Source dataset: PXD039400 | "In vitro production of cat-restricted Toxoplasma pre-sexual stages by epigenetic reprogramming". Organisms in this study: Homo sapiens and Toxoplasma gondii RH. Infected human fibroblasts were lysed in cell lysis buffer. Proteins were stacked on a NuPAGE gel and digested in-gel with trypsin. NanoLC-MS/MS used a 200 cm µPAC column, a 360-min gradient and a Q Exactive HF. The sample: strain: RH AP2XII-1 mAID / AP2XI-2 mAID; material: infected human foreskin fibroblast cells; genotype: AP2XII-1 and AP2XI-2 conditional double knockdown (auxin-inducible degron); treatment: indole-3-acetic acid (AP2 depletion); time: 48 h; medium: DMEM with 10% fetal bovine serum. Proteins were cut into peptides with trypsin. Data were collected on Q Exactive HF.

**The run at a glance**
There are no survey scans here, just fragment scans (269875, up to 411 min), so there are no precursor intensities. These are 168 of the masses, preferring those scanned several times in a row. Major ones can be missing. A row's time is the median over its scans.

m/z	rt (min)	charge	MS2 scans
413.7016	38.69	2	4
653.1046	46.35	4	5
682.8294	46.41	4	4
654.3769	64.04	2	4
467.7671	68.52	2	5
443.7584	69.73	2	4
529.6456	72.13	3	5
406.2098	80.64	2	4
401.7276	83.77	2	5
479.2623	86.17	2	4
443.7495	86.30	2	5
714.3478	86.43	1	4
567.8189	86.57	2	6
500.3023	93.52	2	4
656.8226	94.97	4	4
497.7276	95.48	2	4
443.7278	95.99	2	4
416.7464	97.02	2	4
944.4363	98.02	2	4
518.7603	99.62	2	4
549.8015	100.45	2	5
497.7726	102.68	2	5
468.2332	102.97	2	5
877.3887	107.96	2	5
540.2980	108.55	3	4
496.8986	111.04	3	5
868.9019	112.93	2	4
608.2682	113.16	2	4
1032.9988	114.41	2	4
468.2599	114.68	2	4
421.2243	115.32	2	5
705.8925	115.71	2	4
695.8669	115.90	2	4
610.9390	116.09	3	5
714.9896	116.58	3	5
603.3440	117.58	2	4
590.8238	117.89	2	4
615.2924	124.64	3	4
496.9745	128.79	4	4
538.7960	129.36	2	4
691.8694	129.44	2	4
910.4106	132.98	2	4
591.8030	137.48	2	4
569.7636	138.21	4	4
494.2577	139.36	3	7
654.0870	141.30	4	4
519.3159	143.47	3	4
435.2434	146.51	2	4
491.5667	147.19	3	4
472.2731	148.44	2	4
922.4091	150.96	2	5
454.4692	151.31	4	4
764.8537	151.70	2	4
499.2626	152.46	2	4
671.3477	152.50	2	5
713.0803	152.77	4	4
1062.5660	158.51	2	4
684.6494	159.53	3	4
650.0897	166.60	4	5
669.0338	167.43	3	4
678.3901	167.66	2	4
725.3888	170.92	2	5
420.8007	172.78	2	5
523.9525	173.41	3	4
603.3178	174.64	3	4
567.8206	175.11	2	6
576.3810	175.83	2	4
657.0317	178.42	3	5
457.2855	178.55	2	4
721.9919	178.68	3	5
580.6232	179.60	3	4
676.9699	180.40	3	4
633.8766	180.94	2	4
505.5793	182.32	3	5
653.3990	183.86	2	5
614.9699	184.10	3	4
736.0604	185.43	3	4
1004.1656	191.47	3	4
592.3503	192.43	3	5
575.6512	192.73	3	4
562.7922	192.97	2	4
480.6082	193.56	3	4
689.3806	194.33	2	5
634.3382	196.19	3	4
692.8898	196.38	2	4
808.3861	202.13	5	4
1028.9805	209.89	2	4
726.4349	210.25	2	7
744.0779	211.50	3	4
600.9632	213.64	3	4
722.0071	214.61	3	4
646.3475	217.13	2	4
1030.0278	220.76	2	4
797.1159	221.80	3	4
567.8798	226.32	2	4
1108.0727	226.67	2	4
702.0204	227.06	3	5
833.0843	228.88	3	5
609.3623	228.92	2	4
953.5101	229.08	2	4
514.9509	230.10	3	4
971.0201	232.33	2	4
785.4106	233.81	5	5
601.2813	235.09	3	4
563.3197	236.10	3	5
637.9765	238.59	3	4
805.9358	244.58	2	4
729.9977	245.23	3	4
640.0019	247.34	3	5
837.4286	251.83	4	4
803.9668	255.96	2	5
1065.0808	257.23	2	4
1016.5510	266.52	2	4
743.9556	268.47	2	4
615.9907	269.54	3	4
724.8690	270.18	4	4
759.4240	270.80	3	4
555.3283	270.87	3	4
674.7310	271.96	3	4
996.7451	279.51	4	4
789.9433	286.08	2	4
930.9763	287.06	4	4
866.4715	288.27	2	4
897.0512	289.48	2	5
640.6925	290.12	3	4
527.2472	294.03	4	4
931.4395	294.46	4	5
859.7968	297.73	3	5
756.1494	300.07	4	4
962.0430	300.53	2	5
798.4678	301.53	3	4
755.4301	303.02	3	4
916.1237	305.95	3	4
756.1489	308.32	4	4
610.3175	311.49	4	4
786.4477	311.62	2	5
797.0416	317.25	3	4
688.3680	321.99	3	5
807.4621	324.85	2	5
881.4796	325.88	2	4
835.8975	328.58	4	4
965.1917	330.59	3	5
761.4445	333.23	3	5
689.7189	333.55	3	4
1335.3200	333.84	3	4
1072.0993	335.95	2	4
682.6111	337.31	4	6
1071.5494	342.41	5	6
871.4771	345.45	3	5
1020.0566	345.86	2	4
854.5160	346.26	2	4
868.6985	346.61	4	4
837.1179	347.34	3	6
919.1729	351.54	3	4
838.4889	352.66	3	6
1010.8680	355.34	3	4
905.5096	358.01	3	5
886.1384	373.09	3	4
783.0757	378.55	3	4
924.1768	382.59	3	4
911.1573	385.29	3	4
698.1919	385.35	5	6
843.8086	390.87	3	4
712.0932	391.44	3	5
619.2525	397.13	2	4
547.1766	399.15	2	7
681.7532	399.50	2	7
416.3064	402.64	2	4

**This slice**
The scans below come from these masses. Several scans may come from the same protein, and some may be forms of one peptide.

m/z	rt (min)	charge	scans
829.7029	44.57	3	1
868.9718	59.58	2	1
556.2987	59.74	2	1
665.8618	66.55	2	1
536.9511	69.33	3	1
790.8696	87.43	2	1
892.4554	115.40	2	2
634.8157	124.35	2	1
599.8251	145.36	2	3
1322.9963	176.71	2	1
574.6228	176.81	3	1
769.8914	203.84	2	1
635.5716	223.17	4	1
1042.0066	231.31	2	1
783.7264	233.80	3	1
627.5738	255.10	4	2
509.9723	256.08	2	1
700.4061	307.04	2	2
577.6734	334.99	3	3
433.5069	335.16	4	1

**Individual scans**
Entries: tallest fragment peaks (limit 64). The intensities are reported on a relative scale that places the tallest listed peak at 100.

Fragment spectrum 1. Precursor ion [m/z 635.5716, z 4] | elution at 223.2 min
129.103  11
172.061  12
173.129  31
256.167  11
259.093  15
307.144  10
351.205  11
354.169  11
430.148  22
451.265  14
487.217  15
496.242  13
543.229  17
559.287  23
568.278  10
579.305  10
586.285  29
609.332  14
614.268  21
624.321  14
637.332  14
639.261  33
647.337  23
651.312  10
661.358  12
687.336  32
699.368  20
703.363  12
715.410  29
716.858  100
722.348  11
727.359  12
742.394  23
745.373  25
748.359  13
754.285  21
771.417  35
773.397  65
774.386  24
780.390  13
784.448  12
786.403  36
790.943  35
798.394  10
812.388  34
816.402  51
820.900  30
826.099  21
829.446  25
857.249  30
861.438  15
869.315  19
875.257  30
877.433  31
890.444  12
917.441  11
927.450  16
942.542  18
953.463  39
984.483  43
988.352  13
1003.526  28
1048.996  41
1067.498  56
Shortlist:
1. TVGGKEDVIW[+31.9898]ELLNHAQEHFGK | 90%
Identified fragments: 1067.498 = y9; 816.402 = y7; 984.483 = y16++; 1048.996 = y17++; 953.463 = y8; 786.403 = b8; 812.388 = y13-NH3++; 687.336 = b7; 877.433 = y14++; 173.129 = a2; 820.900 = y13++; 745.373 = y6; 647.337 = y11++; 559.287 = b10++; 780.390 = y20+++; 727.359 = y6-H2O; 129.103 = y1-H2O; 351.205 = y3; 798.394 = b21+++

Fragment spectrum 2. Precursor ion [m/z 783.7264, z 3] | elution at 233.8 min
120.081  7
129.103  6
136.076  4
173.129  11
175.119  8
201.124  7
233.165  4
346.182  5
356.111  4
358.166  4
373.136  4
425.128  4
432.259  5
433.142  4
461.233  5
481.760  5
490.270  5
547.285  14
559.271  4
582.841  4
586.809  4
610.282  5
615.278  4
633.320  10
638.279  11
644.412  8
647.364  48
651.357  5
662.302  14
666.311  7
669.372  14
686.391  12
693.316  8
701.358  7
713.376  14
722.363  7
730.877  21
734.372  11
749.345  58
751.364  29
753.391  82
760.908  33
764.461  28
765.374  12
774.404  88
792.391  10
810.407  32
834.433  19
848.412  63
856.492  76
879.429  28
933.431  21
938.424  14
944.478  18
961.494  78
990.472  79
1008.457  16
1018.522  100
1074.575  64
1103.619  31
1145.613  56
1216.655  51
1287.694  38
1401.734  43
Shortlist:
1. SLEDEQVFNAAALLVSDDREK | 99%
Identified fragments: 961.494 = y8; 1074.575 = y9; 848.412 = y7; 749.345 = y6; 1145.613 = y10; 1216.655 = y11; 1401.734 = y13; 1287.694 = y12; 944.478 = y8-NH3; 547.285 = y4; 173.129 = a2; 201.124 = b2; 120.081 = Imm-F; 129.103 = y1-H2O; 432.259 = y3; 373.136 = internal-DEQ

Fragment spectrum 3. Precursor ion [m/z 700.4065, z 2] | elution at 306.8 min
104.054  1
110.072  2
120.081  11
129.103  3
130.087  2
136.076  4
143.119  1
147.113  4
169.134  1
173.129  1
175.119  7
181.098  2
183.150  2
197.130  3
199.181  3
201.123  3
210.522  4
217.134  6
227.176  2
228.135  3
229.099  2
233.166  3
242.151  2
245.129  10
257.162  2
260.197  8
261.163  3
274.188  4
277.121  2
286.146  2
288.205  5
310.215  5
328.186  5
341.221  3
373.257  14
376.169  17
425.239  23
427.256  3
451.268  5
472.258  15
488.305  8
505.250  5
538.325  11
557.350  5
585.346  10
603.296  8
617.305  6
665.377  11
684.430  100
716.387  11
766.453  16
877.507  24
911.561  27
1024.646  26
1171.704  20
Shortlist:
1. MPFINIPVLDIK | 99%
Identified fragments: 684.430 = y6; 911.561 = y8; 1024.646 = y9; 425.239 = internal-PVLD; 1171.704 = y10; 376.169 = b3; 472.258 = internal-PFIN; 538.325 = internal-PVLDI; 716.387 = b6; 120.081 = Imm-F; 245.129 = internal-PF; 488.305 = y4; 260.197 = y2; 603.296 = b5; 217.134 = internal-PF-CO; 328.186 = internal-VLD; 310.215 = internal-IPV; 147.113 = y1; 197.130 = internal-PV; 129.103 = y1-H2O; 341.221 = internal-INI; 228.135 = internal-IN; 130.087 = y1-NH3; 229.099 = b2; 169.134 = internal-PV-CO; 104.054 = Imm-M

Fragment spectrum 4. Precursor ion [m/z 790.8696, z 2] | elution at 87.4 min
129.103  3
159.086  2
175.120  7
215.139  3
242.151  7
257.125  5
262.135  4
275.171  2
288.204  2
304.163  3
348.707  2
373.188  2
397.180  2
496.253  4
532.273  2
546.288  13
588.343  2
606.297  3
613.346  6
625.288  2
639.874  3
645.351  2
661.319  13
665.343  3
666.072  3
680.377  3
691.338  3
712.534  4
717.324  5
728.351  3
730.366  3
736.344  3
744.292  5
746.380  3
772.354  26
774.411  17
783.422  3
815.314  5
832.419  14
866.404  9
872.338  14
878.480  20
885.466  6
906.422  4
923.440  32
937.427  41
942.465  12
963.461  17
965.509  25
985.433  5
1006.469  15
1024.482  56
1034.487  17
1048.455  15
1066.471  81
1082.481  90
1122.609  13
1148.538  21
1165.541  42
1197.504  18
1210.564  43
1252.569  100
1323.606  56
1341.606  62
Shortlist: no peptide assigned
Seems to contain ions of: AASGFNAMEDAQTLR (2+), giving 175.120 = y1; 288.204 = y2; 588.343 = y5; 832.419 = y7; 963.461 = y8; 1034.487 = y9; 1148.538 = y10

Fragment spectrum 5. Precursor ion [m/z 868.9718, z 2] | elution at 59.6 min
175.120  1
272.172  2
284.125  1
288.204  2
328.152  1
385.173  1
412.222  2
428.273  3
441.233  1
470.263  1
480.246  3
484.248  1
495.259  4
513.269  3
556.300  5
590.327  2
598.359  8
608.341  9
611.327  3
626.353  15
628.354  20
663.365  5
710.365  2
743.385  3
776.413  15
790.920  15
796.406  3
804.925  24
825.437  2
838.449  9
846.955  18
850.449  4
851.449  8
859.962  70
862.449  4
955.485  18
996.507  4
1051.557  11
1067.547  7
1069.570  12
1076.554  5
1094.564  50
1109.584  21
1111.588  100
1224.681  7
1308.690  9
Shortlist:
1. KGPETIPGLTDAERPR | 99%
Identified fragments: 1111.588 = y10; 859.962 = prec-H2O++; 1094.564 = y10-NH3; 804.925 = y15++; 1109.584 = b11; 628.354 = y5; 626.353 = b6; 776.413 = y14++; 608.341 = b6-H2O; 1308.690 = y12-NH3; 598.359 = a6; 1224.681 = y11; 556.300 = y10++; 663.365 = y12++; 495.259 = b5-H2O; 743.385 = y6; 611.327 = y5-NH3; 428.273 = y3; 796.406 = y15-NH3++; 513.269 = b5; 272.172 = y2; 412.222 = b4; 441.233 = internal-PETI; 175.120 = y1; 284.125 = internal-GPE; 328.152 = internal-PET; 385.173 = internal-GPET

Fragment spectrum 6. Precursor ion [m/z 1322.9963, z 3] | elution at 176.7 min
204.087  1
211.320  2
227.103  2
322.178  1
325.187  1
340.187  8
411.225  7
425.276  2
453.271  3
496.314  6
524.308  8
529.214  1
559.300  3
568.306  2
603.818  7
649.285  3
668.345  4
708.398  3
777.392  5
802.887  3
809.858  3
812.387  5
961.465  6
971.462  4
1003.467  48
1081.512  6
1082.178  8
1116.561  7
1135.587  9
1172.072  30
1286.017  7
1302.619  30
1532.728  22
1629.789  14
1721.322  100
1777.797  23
Shortlist:
1. LPELAPSPTASAAESSLPVAGVAASSATEGELPEKEESER via the M+2 peak | 90%
Identified fragments: 1721.322 = y35++; 1003.467 = y8; 1302.619 = y11; 1172.072 = y23++; 1777.797 = y16; 1532.728 = y13; 1135.587 = b12; 524.308 = b5; 340.187 = b3; 411.225 = internal-PELA; 1116.561 = y9; 496.314 = a5; 453.271 = b4; 649.285 = y5; 708.398 = b7; 227.103 = internal-PE; 425.276 = a4; 325.187 = internal-PVAG; 322.178 = b3-H2O

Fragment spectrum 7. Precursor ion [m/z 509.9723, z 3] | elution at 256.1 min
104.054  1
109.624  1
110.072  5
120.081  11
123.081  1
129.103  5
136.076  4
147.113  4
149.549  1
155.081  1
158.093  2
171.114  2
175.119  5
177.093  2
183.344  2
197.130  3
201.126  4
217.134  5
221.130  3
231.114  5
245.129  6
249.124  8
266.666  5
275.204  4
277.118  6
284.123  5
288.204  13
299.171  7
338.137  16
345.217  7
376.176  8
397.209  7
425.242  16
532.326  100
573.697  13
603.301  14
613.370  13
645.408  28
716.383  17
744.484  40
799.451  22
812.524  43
Relative to scan 3, the neutral mass is about 128.10 Da heavier. Recurring here: scan 3's b3, b5, b6 and y1. Shifted by that mass: that scan's y6 to 812.524 (y7 here).
Shortlist:
1. MPFINIPVLDIKK | 90%
Identified fragments: 812.524 = y7; 716.383 = b6; 425.242 = internal-PVLD; 603.301 = b5; 120.081 = Imm-F; 376.176 = b3; 129.103 = y1-H2O; 147.113 = y1; 275.204 = y2; 104.054 = Imm-M

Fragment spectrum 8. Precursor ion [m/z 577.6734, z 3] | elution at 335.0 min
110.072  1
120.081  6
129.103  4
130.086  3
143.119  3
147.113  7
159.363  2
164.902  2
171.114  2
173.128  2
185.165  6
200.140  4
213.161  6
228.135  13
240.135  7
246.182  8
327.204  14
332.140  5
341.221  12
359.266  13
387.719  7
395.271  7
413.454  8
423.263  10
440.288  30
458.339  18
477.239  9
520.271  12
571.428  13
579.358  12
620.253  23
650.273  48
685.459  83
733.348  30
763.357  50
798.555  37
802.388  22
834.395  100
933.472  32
Shortlist:
1. GSIVGPDLAVLNLVLVK with an aluminium ion in place of three protons (+23.958 Da); the site is not settled | 90%
Identified fragments: 834.395 = b9; 685.459 = y6; 763.357 = b8; 650.273 = b7; 798.555 = y7; 933.472 = b10; 440.288 = internal-VLNL; 458.339 = y4; 327.204 = internal-VLN; 571.428 = y5; 228.135 = internal-LN; 359.266 = y3; 341.221 = internal-LNL; 246.182 = y2; 147.113 = y1; 240.135 = b3-H2O; 213.161 = internal-IV; 185.165 = internal-IV-CO; 129.103 = y1-H2O; 200.140 = internal-LN-CO; 143.119 = internal-AV-CO; 130.086 = y1-NH3; 171.114 = internal-AV

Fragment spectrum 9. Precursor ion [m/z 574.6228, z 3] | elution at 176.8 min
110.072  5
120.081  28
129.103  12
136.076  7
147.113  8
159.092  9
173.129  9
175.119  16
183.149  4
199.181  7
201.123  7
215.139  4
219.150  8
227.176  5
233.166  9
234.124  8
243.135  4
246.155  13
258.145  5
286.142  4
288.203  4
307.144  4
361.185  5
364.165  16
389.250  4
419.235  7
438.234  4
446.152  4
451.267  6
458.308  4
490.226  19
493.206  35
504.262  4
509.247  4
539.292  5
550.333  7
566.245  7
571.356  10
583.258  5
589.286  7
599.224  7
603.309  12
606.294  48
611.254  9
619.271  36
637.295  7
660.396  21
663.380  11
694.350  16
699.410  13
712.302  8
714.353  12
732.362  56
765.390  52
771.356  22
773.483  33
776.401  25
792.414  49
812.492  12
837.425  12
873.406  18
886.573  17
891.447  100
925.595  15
Shortlist:
1. KTEMEIVDGLIEGC[+57.0215]K | 99%
Identified fragments: 732.362 = b6; 606.294 = y5; 619.271 = b5; 493.206 = y4; 776.401 = y7; 873.406 = y8-H2O; 364.165 = y3; 714.353 = b6-H2O; 129.103 = y1-H2O; 147.113 = y1; 307.144 = y2; 286.142 = internal-DGL

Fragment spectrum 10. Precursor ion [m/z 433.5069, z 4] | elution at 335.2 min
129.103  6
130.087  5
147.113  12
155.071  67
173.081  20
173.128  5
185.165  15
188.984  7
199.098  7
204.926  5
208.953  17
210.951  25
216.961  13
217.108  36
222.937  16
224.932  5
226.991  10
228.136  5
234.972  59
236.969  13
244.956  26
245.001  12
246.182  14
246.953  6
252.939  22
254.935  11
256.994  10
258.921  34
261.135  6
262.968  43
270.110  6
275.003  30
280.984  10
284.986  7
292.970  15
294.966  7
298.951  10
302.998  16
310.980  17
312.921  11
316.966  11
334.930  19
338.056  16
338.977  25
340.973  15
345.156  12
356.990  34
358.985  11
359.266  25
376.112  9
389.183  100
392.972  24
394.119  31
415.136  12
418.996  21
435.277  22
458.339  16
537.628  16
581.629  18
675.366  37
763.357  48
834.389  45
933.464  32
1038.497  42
Shortlist:
1. GSIVGPDLAVLNLVLVK + an aluminium ion in place of three protons (+23.958 Da) (site open) | 40%
2. other | 60%
Identified fragments: 763.357 = b8; 834.389 = b9; 933.464 = b10; 359.266 = y3; 458.339 = y4; 246.182 = y2; 147.113 = y1; 129.103 = y1-H2O; 130.087 = y1-NH3

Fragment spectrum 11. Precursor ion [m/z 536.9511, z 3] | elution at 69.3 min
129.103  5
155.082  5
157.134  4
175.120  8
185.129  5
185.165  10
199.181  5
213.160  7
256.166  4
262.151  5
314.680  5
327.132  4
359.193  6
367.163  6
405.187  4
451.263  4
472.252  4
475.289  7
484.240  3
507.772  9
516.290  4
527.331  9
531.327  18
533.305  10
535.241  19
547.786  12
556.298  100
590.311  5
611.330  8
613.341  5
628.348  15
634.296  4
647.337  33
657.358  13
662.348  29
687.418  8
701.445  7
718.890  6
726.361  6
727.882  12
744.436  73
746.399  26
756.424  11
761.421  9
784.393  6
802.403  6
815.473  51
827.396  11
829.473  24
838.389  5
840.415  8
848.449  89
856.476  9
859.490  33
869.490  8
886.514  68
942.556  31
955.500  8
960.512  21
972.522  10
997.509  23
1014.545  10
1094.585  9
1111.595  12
Against scan 5, the neutral mass is about 128.10 Da lighter. Recurring here: scan 5's y1, y5, y10 and y10++.
Shortlist:
1. GPETIPGLTDAERPR | 90%
Identified fragments: 556.298 = y10++; 848.449 = b9-H2O; 997.509 = y9-NH3; 628.348 = y5; 727.882 = y13++; 547.786 = y10-NH3++; 1111.595 = y10; 827.396 = y7-NH3; 1014.545 = y9; 507.772 = y9++; 611.330 = y5-NH3; 175.120 = y1; 726.361 = y6-NH3; 367.163 = b4-H2O; 718.890 = y13-H2O++; 155.082 = b2; 314.680 = y5++; 484.240 = internal-PGLTD

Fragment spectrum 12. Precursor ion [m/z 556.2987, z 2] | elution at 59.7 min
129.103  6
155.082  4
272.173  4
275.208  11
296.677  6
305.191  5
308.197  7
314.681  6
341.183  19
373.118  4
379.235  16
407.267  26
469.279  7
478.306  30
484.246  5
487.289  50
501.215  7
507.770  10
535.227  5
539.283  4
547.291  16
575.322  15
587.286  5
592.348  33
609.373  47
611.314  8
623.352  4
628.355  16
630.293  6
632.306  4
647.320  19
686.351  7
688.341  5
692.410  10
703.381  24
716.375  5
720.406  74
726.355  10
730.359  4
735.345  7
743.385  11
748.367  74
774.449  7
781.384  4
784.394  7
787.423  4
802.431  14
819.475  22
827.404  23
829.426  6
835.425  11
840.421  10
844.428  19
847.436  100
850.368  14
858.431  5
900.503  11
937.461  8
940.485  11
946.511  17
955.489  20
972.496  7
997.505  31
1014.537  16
Relative to scan 11, the neutral mass is about 497.25 Da lighter. The peaks in common include that scan's y5, y5++, y9 and y9++.
Shortlist:
1. PGLTDAERPR | 99%
Identified fragments: 997.505 = y9-NH3; 827.404 = y7-NH3; 844.428 = y7; 628.355 = y5; 547.291 = prec-H2O++; 1014.537 = y9; 940.485 = y8-NH3; 743.385 = y6; 840.421 = b8; 726.355 = y6-NH3; 507.770 = y9++; 937.461 = b9; 314.681 = y5++; 484.246 = b5; 155.082 = b2; 272.173 = y2

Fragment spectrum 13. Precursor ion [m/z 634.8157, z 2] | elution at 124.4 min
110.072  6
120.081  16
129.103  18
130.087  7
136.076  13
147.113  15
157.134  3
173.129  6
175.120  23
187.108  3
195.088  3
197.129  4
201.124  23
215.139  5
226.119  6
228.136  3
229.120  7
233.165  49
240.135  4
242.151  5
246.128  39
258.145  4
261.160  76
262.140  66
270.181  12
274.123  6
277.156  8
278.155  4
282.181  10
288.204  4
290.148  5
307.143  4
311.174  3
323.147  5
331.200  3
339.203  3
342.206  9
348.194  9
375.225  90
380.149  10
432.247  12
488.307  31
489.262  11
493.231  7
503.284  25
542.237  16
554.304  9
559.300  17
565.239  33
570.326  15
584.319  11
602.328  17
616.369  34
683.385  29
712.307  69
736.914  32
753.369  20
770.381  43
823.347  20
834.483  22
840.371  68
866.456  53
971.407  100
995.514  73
Shortlist:
1. C[+57.0215]IESYIAGLDK | 99%
Identified fragments: 375.225 = y3; 995.514 = y9; 262.140 = y2; 246.128 = a2; 616.369 = y6; 503.284 = y5; 129.103 = y1-H2O; 147.113 = y1; 136.076 = Imm-Y; 432.247 = y4; 380.149 = internal-ESY; 348.194 = internal-YIA; 493.231 = internal-IESY; 130.087 = y1-NH3; 274.123 = b2; 242.151 = internal-IAG

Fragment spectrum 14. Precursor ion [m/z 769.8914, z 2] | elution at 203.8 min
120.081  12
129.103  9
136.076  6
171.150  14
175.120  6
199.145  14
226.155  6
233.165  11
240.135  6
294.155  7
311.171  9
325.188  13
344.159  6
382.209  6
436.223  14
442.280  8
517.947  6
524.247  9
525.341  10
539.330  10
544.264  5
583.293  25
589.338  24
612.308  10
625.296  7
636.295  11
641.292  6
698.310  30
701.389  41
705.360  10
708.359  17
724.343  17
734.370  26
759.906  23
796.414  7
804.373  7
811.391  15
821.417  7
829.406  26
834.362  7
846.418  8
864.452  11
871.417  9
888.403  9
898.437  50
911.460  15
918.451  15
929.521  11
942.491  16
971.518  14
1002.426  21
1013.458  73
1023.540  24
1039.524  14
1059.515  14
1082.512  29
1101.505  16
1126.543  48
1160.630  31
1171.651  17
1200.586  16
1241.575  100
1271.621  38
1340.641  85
Shortlist:
1. VVVDLDSIDFSAMK | 99%
Identified fragments: 1241.575 = y11; 1340.641 = y12; 1013.458 = y9; 898.437 = y8; 1126.543 = y10; 698.310 = y6; 583.293 = y5; 811.391 = y7; 199.145 = b2; 171.150 = a2; 436.223 = y4; 120.081 = Imm-F; 129.103 = y1-H2O

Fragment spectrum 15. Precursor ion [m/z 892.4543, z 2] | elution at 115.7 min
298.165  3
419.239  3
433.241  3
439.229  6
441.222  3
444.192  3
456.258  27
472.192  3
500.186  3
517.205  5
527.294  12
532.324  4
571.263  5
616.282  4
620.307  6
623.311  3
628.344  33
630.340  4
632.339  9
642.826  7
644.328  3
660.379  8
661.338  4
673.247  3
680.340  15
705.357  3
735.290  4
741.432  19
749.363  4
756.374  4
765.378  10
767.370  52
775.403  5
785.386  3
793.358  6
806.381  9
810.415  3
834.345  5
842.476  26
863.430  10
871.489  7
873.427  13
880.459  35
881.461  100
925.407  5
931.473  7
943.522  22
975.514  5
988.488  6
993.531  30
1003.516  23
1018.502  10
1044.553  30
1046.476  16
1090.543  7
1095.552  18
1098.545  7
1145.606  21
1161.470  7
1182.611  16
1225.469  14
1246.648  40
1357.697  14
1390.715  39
Shortlist:
1. ISSSYTTTTTITAPPSR | 99%
Identified fragments: 1246.648 = y12; 628.344 = y6; 1044.553 = y10; 456.258 = y4; 842.476 = y8; 943.522 = y9; 1145.606 = y11; 741.432 = y7; 527.294 = y5; 439.229 = y4-NH3; 705.357 = y13++

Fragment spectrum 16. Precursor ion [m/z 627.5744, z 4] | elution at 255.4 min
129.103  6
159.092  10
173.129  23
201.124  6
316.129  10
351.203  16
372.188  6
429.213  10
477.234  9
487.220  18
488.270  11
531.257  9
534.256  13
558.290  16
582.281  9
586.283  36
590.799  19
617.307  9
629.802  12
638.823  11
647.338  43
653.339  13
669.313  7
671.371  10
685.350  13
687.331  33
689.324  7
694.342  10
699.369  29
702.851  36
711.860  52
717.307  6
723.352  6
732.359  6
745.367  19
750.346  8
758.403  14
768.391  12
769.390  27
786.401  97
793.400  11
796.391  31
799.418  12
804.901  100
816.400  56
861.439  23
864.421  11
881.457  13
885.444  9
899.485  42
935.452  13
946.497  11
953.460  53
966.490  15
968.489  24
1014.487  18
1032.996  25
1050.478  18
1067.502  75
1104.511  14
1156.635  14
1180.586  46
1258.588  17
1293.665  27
Against scan 1, the neutral mass is about 31.99 Da lighter. Recurring here: scan 1's b7, b8, y3, y6, y7, y8, y9 and y11++. Shifted by that mass, divided by the ion's charge: scan 1's y13++ to 804.901, y14++ to 861.439, y16++ to 968.489.
Shortlist:
1. TVGGKEDVIWELLNHAQEHFGK | 99%
Identified fragments: 804.901 = y13++; 786.401 = b8; 1067.502 = y9; 816.400 = y7; 953.460 = y8; 711.860 = y12++; 1180.586 = y10; 647.338 = y11++; 899.485 = b9; 702.851 = y12-H2O++; 687.331 = b7; 796.391 = y13-NH3++; 1293.665 = y11; 968.489 = y16++; 861.439 = y14++; 173.129 = a2; 590.799 = y10++; 745.367 = y6; 1050.478 = y9-NH3; 351.203 = y3; 758.403 = a8; 935.452 = y8-H2O; 534.256 = y9++; 768.391 = b8-H2O; 638.823 = y11-NH3++; 159.092 = Imm-W; 429.213 = internal-IWE; 316.129 = internal-WE; 617.307 = y5; 582.281 = y10-NH3++; 477.234 = y8++; 372.188 = internal-GGKE; 129.103 = y1-H2O; 201.124 = b2

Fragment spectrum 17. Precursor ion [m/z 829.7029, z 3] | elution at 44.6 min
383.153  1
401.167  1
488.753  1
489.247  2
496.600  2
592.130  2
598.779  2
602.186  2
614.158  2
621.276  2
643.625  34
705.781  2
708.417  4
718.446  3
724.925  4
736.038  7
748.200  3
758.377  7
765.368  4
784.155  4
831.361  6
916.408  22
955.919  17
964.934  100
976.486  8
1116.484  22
Shortlist:
1. ASPSSEPPAGEEGEADGERTETAGR | 60%
2. other | 40%
Identified fragments: 964.934 = y19++; 1116.484 = y22++; 916.408 = y18++; 955.919 = y19-H2O++; 976.486 = y9; 488.753 = y9++; 401.167 = internal-PSSE

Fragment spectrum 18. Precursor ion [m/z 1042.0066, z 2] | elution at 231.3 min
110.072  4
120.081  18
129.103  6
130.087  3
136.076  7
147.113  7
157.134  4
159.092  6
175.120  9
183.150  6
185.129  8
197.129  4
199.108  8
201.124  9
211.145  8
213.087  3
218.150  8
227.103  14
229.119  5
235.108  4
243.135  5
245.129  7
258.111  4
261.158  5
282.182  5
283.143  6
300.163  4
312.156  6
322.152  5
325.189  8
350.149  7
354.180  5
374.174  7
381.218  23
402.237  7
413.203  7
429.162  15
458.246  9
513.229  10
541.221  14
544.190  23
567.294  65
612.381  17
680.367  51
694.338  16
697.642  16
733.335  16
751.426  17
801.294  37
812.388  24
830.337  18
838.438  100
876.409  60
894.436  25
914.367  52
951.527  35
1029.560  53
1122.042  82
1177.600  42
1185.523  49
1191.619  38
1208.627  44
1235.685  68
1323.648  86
Shortlist:
1. LAFPESDDQEISALWYAK | 99%
Identified fragments: 838.438 = y7; 1323.648 = y11; 567.294 = y4; 876.409 = y15++; 680.367 = y5; 1208.627 = y10; 1191.619 = y10-NH3; 951.527 = y8; 544.190 = internal-PESDD; 381.218 = y3; 120.081 = Imm-F; 751.426 = y6; 429.162 = internal-PESD; 227.103 = internal-PE; 201.124 = y2-NH3; 218.150 = y2; 185.129 = b2; 199.108 = internal-PE-CO; 350.149 = internal-WY; 147.113 = y1; 245.129 = internal-FP; 136.076 = Imm-Y; 159.092 = Imm-W; 129.103 = y1-H2O; 322.152 = internal-WY-CO; 243.135 = internal-EI; 235.108 = internal-YA; 157.134 = a2; 258.111 = internal-QE; 130.087 = y1-NH3

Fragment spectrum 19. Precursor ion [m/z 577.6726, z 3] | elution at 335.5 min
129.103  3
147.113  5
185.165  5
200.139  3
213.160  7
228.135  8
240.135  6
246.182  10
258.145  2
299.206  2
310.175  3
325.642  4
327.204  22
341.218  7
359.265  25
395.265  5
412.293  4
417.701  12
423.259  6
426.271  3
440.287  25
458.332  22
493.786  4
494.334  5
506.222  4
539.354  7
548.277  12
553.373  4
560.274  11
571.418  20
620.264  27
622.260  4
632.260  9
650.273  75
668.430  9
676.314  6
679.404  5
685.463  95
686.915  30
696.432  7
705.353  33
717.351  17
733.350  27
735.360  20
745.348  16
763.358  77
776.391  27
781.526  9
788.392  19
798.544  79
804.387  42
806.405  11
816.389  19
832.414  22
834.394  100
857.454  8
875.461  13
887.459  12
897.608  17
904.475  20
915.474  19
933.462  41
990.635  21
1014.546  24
The same precursor as scan 8. Recurring here: scan 8's b10, y1, y2, y3, y4, y5, y6 and y7.
Shortlist:
1. GSIVGPDLAVLNLVLVK + an aluminium ion in place of three protons (+23.958 Da) (site open) | 90%
Identified fragments: 834.394 = b9; 685.463 = y6; 798.544 = y7; 763.358 = b8; 650.273 = b7; 933.462 = b10; 359.265 = y3; 440.287 = internal-VLNL; 458.332 = y4; 327.204 = internal-VLN; 735.360 = a8; 571.418 = y5; 816.389 = b9-H2O; 897.608 = y8; 745.348 = b8-H2O; 246.182 = y2; 668.430 = y6-NH3; 632.260 = b7-H2O; 781.526 = y7-NH3; 228.135 = internal-LN; 341.218 = internal-LNL; 213.160 = internal-IV; 240.135 = b3-H2O; 147.113 = y1; 185.165 = internal-IV-CO; 200.139 = internal-LN-CO; 129.103 = y1-H2O; 258.145 = b3

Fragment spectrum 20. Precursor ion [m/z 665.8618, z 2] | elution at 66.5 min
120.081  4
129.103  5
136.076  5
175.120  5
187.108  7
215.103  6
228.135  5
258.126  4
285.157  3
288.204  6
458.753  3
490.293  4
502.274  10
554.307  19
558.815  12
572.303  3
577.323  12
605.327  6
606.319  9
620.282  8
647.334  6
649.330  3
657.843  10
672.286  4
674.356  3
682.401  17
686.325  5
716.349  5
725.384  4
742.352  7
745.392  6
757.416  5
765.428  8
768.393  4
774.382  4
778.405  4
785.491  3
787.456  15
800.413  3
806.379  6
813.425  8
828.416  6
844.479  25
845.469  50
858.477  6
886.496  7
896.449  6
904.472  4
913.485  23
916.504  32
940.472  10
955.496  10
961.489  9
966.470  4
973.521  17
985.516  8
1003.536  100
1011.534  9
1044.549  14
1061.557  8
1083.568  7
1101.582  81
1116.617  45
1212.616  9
Shortlist:
1. DVLSAYKHELR | 99%
Identified fragments: 1003.536 = y8; 845.469 = y6; 1116.617 = y9; 916.504 = y7; 554.307 = y4; 682.401 = y5; 558.815 = y9++; 502.274 = y8++; 985.516 = y8-H2O; 187.108 = a2; 288.204 = y2; 215.103 = b2; 136.076 = Imm-Y; 175.120 = y1; 649.330 = b6; 458.753 = y7++
Likely co-fragmented peptide: VQGAEGPLSLETK (2+), giving 228.135 = b2; 285.157 = b3; 490.293 = y4; 577.323 = y5; 787.456 = y7; 844.479 = y8; 973.521 = y9; 1101.582 = y11

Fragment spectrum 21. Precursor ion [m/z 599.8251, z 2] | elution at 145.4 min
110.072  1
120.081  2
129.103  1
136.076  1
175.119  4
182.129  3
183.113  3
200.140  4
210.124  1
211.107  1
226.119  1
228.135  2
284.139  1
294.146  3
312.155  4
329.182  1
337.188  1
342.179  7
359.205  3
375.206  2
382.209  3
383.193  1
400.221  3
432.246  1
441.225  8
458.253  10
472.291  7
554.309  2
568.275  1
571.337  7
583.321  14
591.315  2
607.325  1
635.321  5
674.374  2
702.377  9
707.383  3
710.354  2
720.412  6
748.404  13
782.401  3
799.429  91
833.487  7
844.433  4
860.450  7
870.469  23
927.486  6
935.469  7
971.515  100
Shortlist:
1. QVTAHC[+57.0215]ITLR | 90%
Identified fragments: 971.515 = y8; 799.429 = y6; 870.469 = y7; 312.155 = b3-NH3; 200.140 = a2; 175.119 = y1; 400.221 = b4; 782.401 = y6-NH3; 382.209 = b4-H2O; 591.315 = prec-NH3++; 228.135 = b2; 210.124 = b2-H2O; 383.193 = b4-NH3; 329.182 = b3; 110.072 = Imm-H; 211.107 = b2-NH3

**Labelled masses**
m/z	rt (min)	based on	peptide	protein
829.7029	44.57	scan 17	ASPSSEPPAGEEGEADGERTETAGR (uncertain)	Uncharacterized protein (A0A0F7V628), if the peptide is right
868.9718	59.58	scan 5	KGPETIPGLTDAERPR	40S ribosomal protein S6 (B9PVR5)
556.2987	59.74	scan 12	PGLTDAERPR	40S ribosomal protein S6 (B9PVR5)
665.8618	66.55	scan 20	DVLSAYKHELR	40S ribosomal protein S6 (B9PVR5)
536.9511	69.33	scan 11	GPETIPGLTDAERPR	40S ribosomal protein S6 (B9PVR5)
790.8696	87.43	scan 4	unknown	-
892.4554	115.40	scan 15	ISSSYTTTTTITAPPSR	SCD
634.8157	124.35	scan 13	C[+57.0215]IESYIAGLDK	Uncharacterized protein (A0A0F7V628)
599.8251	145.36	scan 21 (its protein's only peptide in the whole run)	QVTAHC[+57.0215]ITLR	Cytochrome C family oxidase assembly protein PET191 (A0A125YRB7) (rests on one peptide)
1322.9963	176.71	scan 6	LPELAPSPTASAAESSLPVAGVAASSATEGELPEKEESER via the M+2 peak	Uncharacterized protein (A0A0F7V628)
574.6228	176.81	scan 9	KTEMEIVDGLIEGC[+57.0215]K	RECK
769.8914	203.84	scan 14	VVVDLDSIDFSAMK	Uncharacterized protein (A0A0F7V628)
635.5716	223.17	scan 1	TVGGKEDVIW[+31.9898]ELLNHAQEHFGK	TF of Bos taurus, a contaminant
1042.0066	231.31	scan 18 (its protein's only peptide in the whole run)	LAFPESDDQEISALWYAK	Uncharacterized protein (A0A125YN85) (rests on one peptide)
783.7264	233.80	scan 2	SLEDEQVFNAAALLVSDDREK	Uncharacterized protein (A0A0F7V628)
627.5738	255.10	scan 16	TVGGKEDVIWELLNHAQEHFGK	TF of Bos taurus, a contaminant
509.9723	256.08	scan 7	MPFINIPVLDIKK	RECK
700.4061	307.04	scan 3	MPFINIPVLDIK	RECK
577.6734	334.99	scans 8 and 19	GSIVGPDLAVLNLVLVK and an aluminium ion in place of three protons (+23.958 Da), position not fixed by the fragments	40S ribosomal protein S6 (B9PVR5)
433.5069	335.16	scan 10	GSIVGPDLAVLNLVLVK, carrying an aluminium ion in place of three protons (+23.958 Da) at an undetermined site (only a guess)	40S ribosomal protein S6 (B9PVR5), if the peptide is right

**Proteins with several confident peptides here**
- Scans 2, 6, 13 and 14: 4 peptides of Uncharacterized protein (BN1205_107130, A0A0F7V628, Toxoplasma gondii). These scans cover residues 75-95, 113-126, 167-206 and 411-421 of its 481 residues. Scan 17 may belong here too.
- Scans 3, 7 and 9: 3 peptides of Reversion-inducing cysteine-rich protein with Kazal motifs (RECK, O95980, Homo sapiens). These scans cover residues 237-251 and 392-404 of its 971 residues.
- Scans 5, 8, 11, 12, 19 and 20: 5 peptides of 40S ribosomal protein S6 (BN1205_008650, B9PVR5, Toxoplasma gondii). These scans cover residues 99-131 and 208-218 of its 256 residues. Scan 10 may belong here too.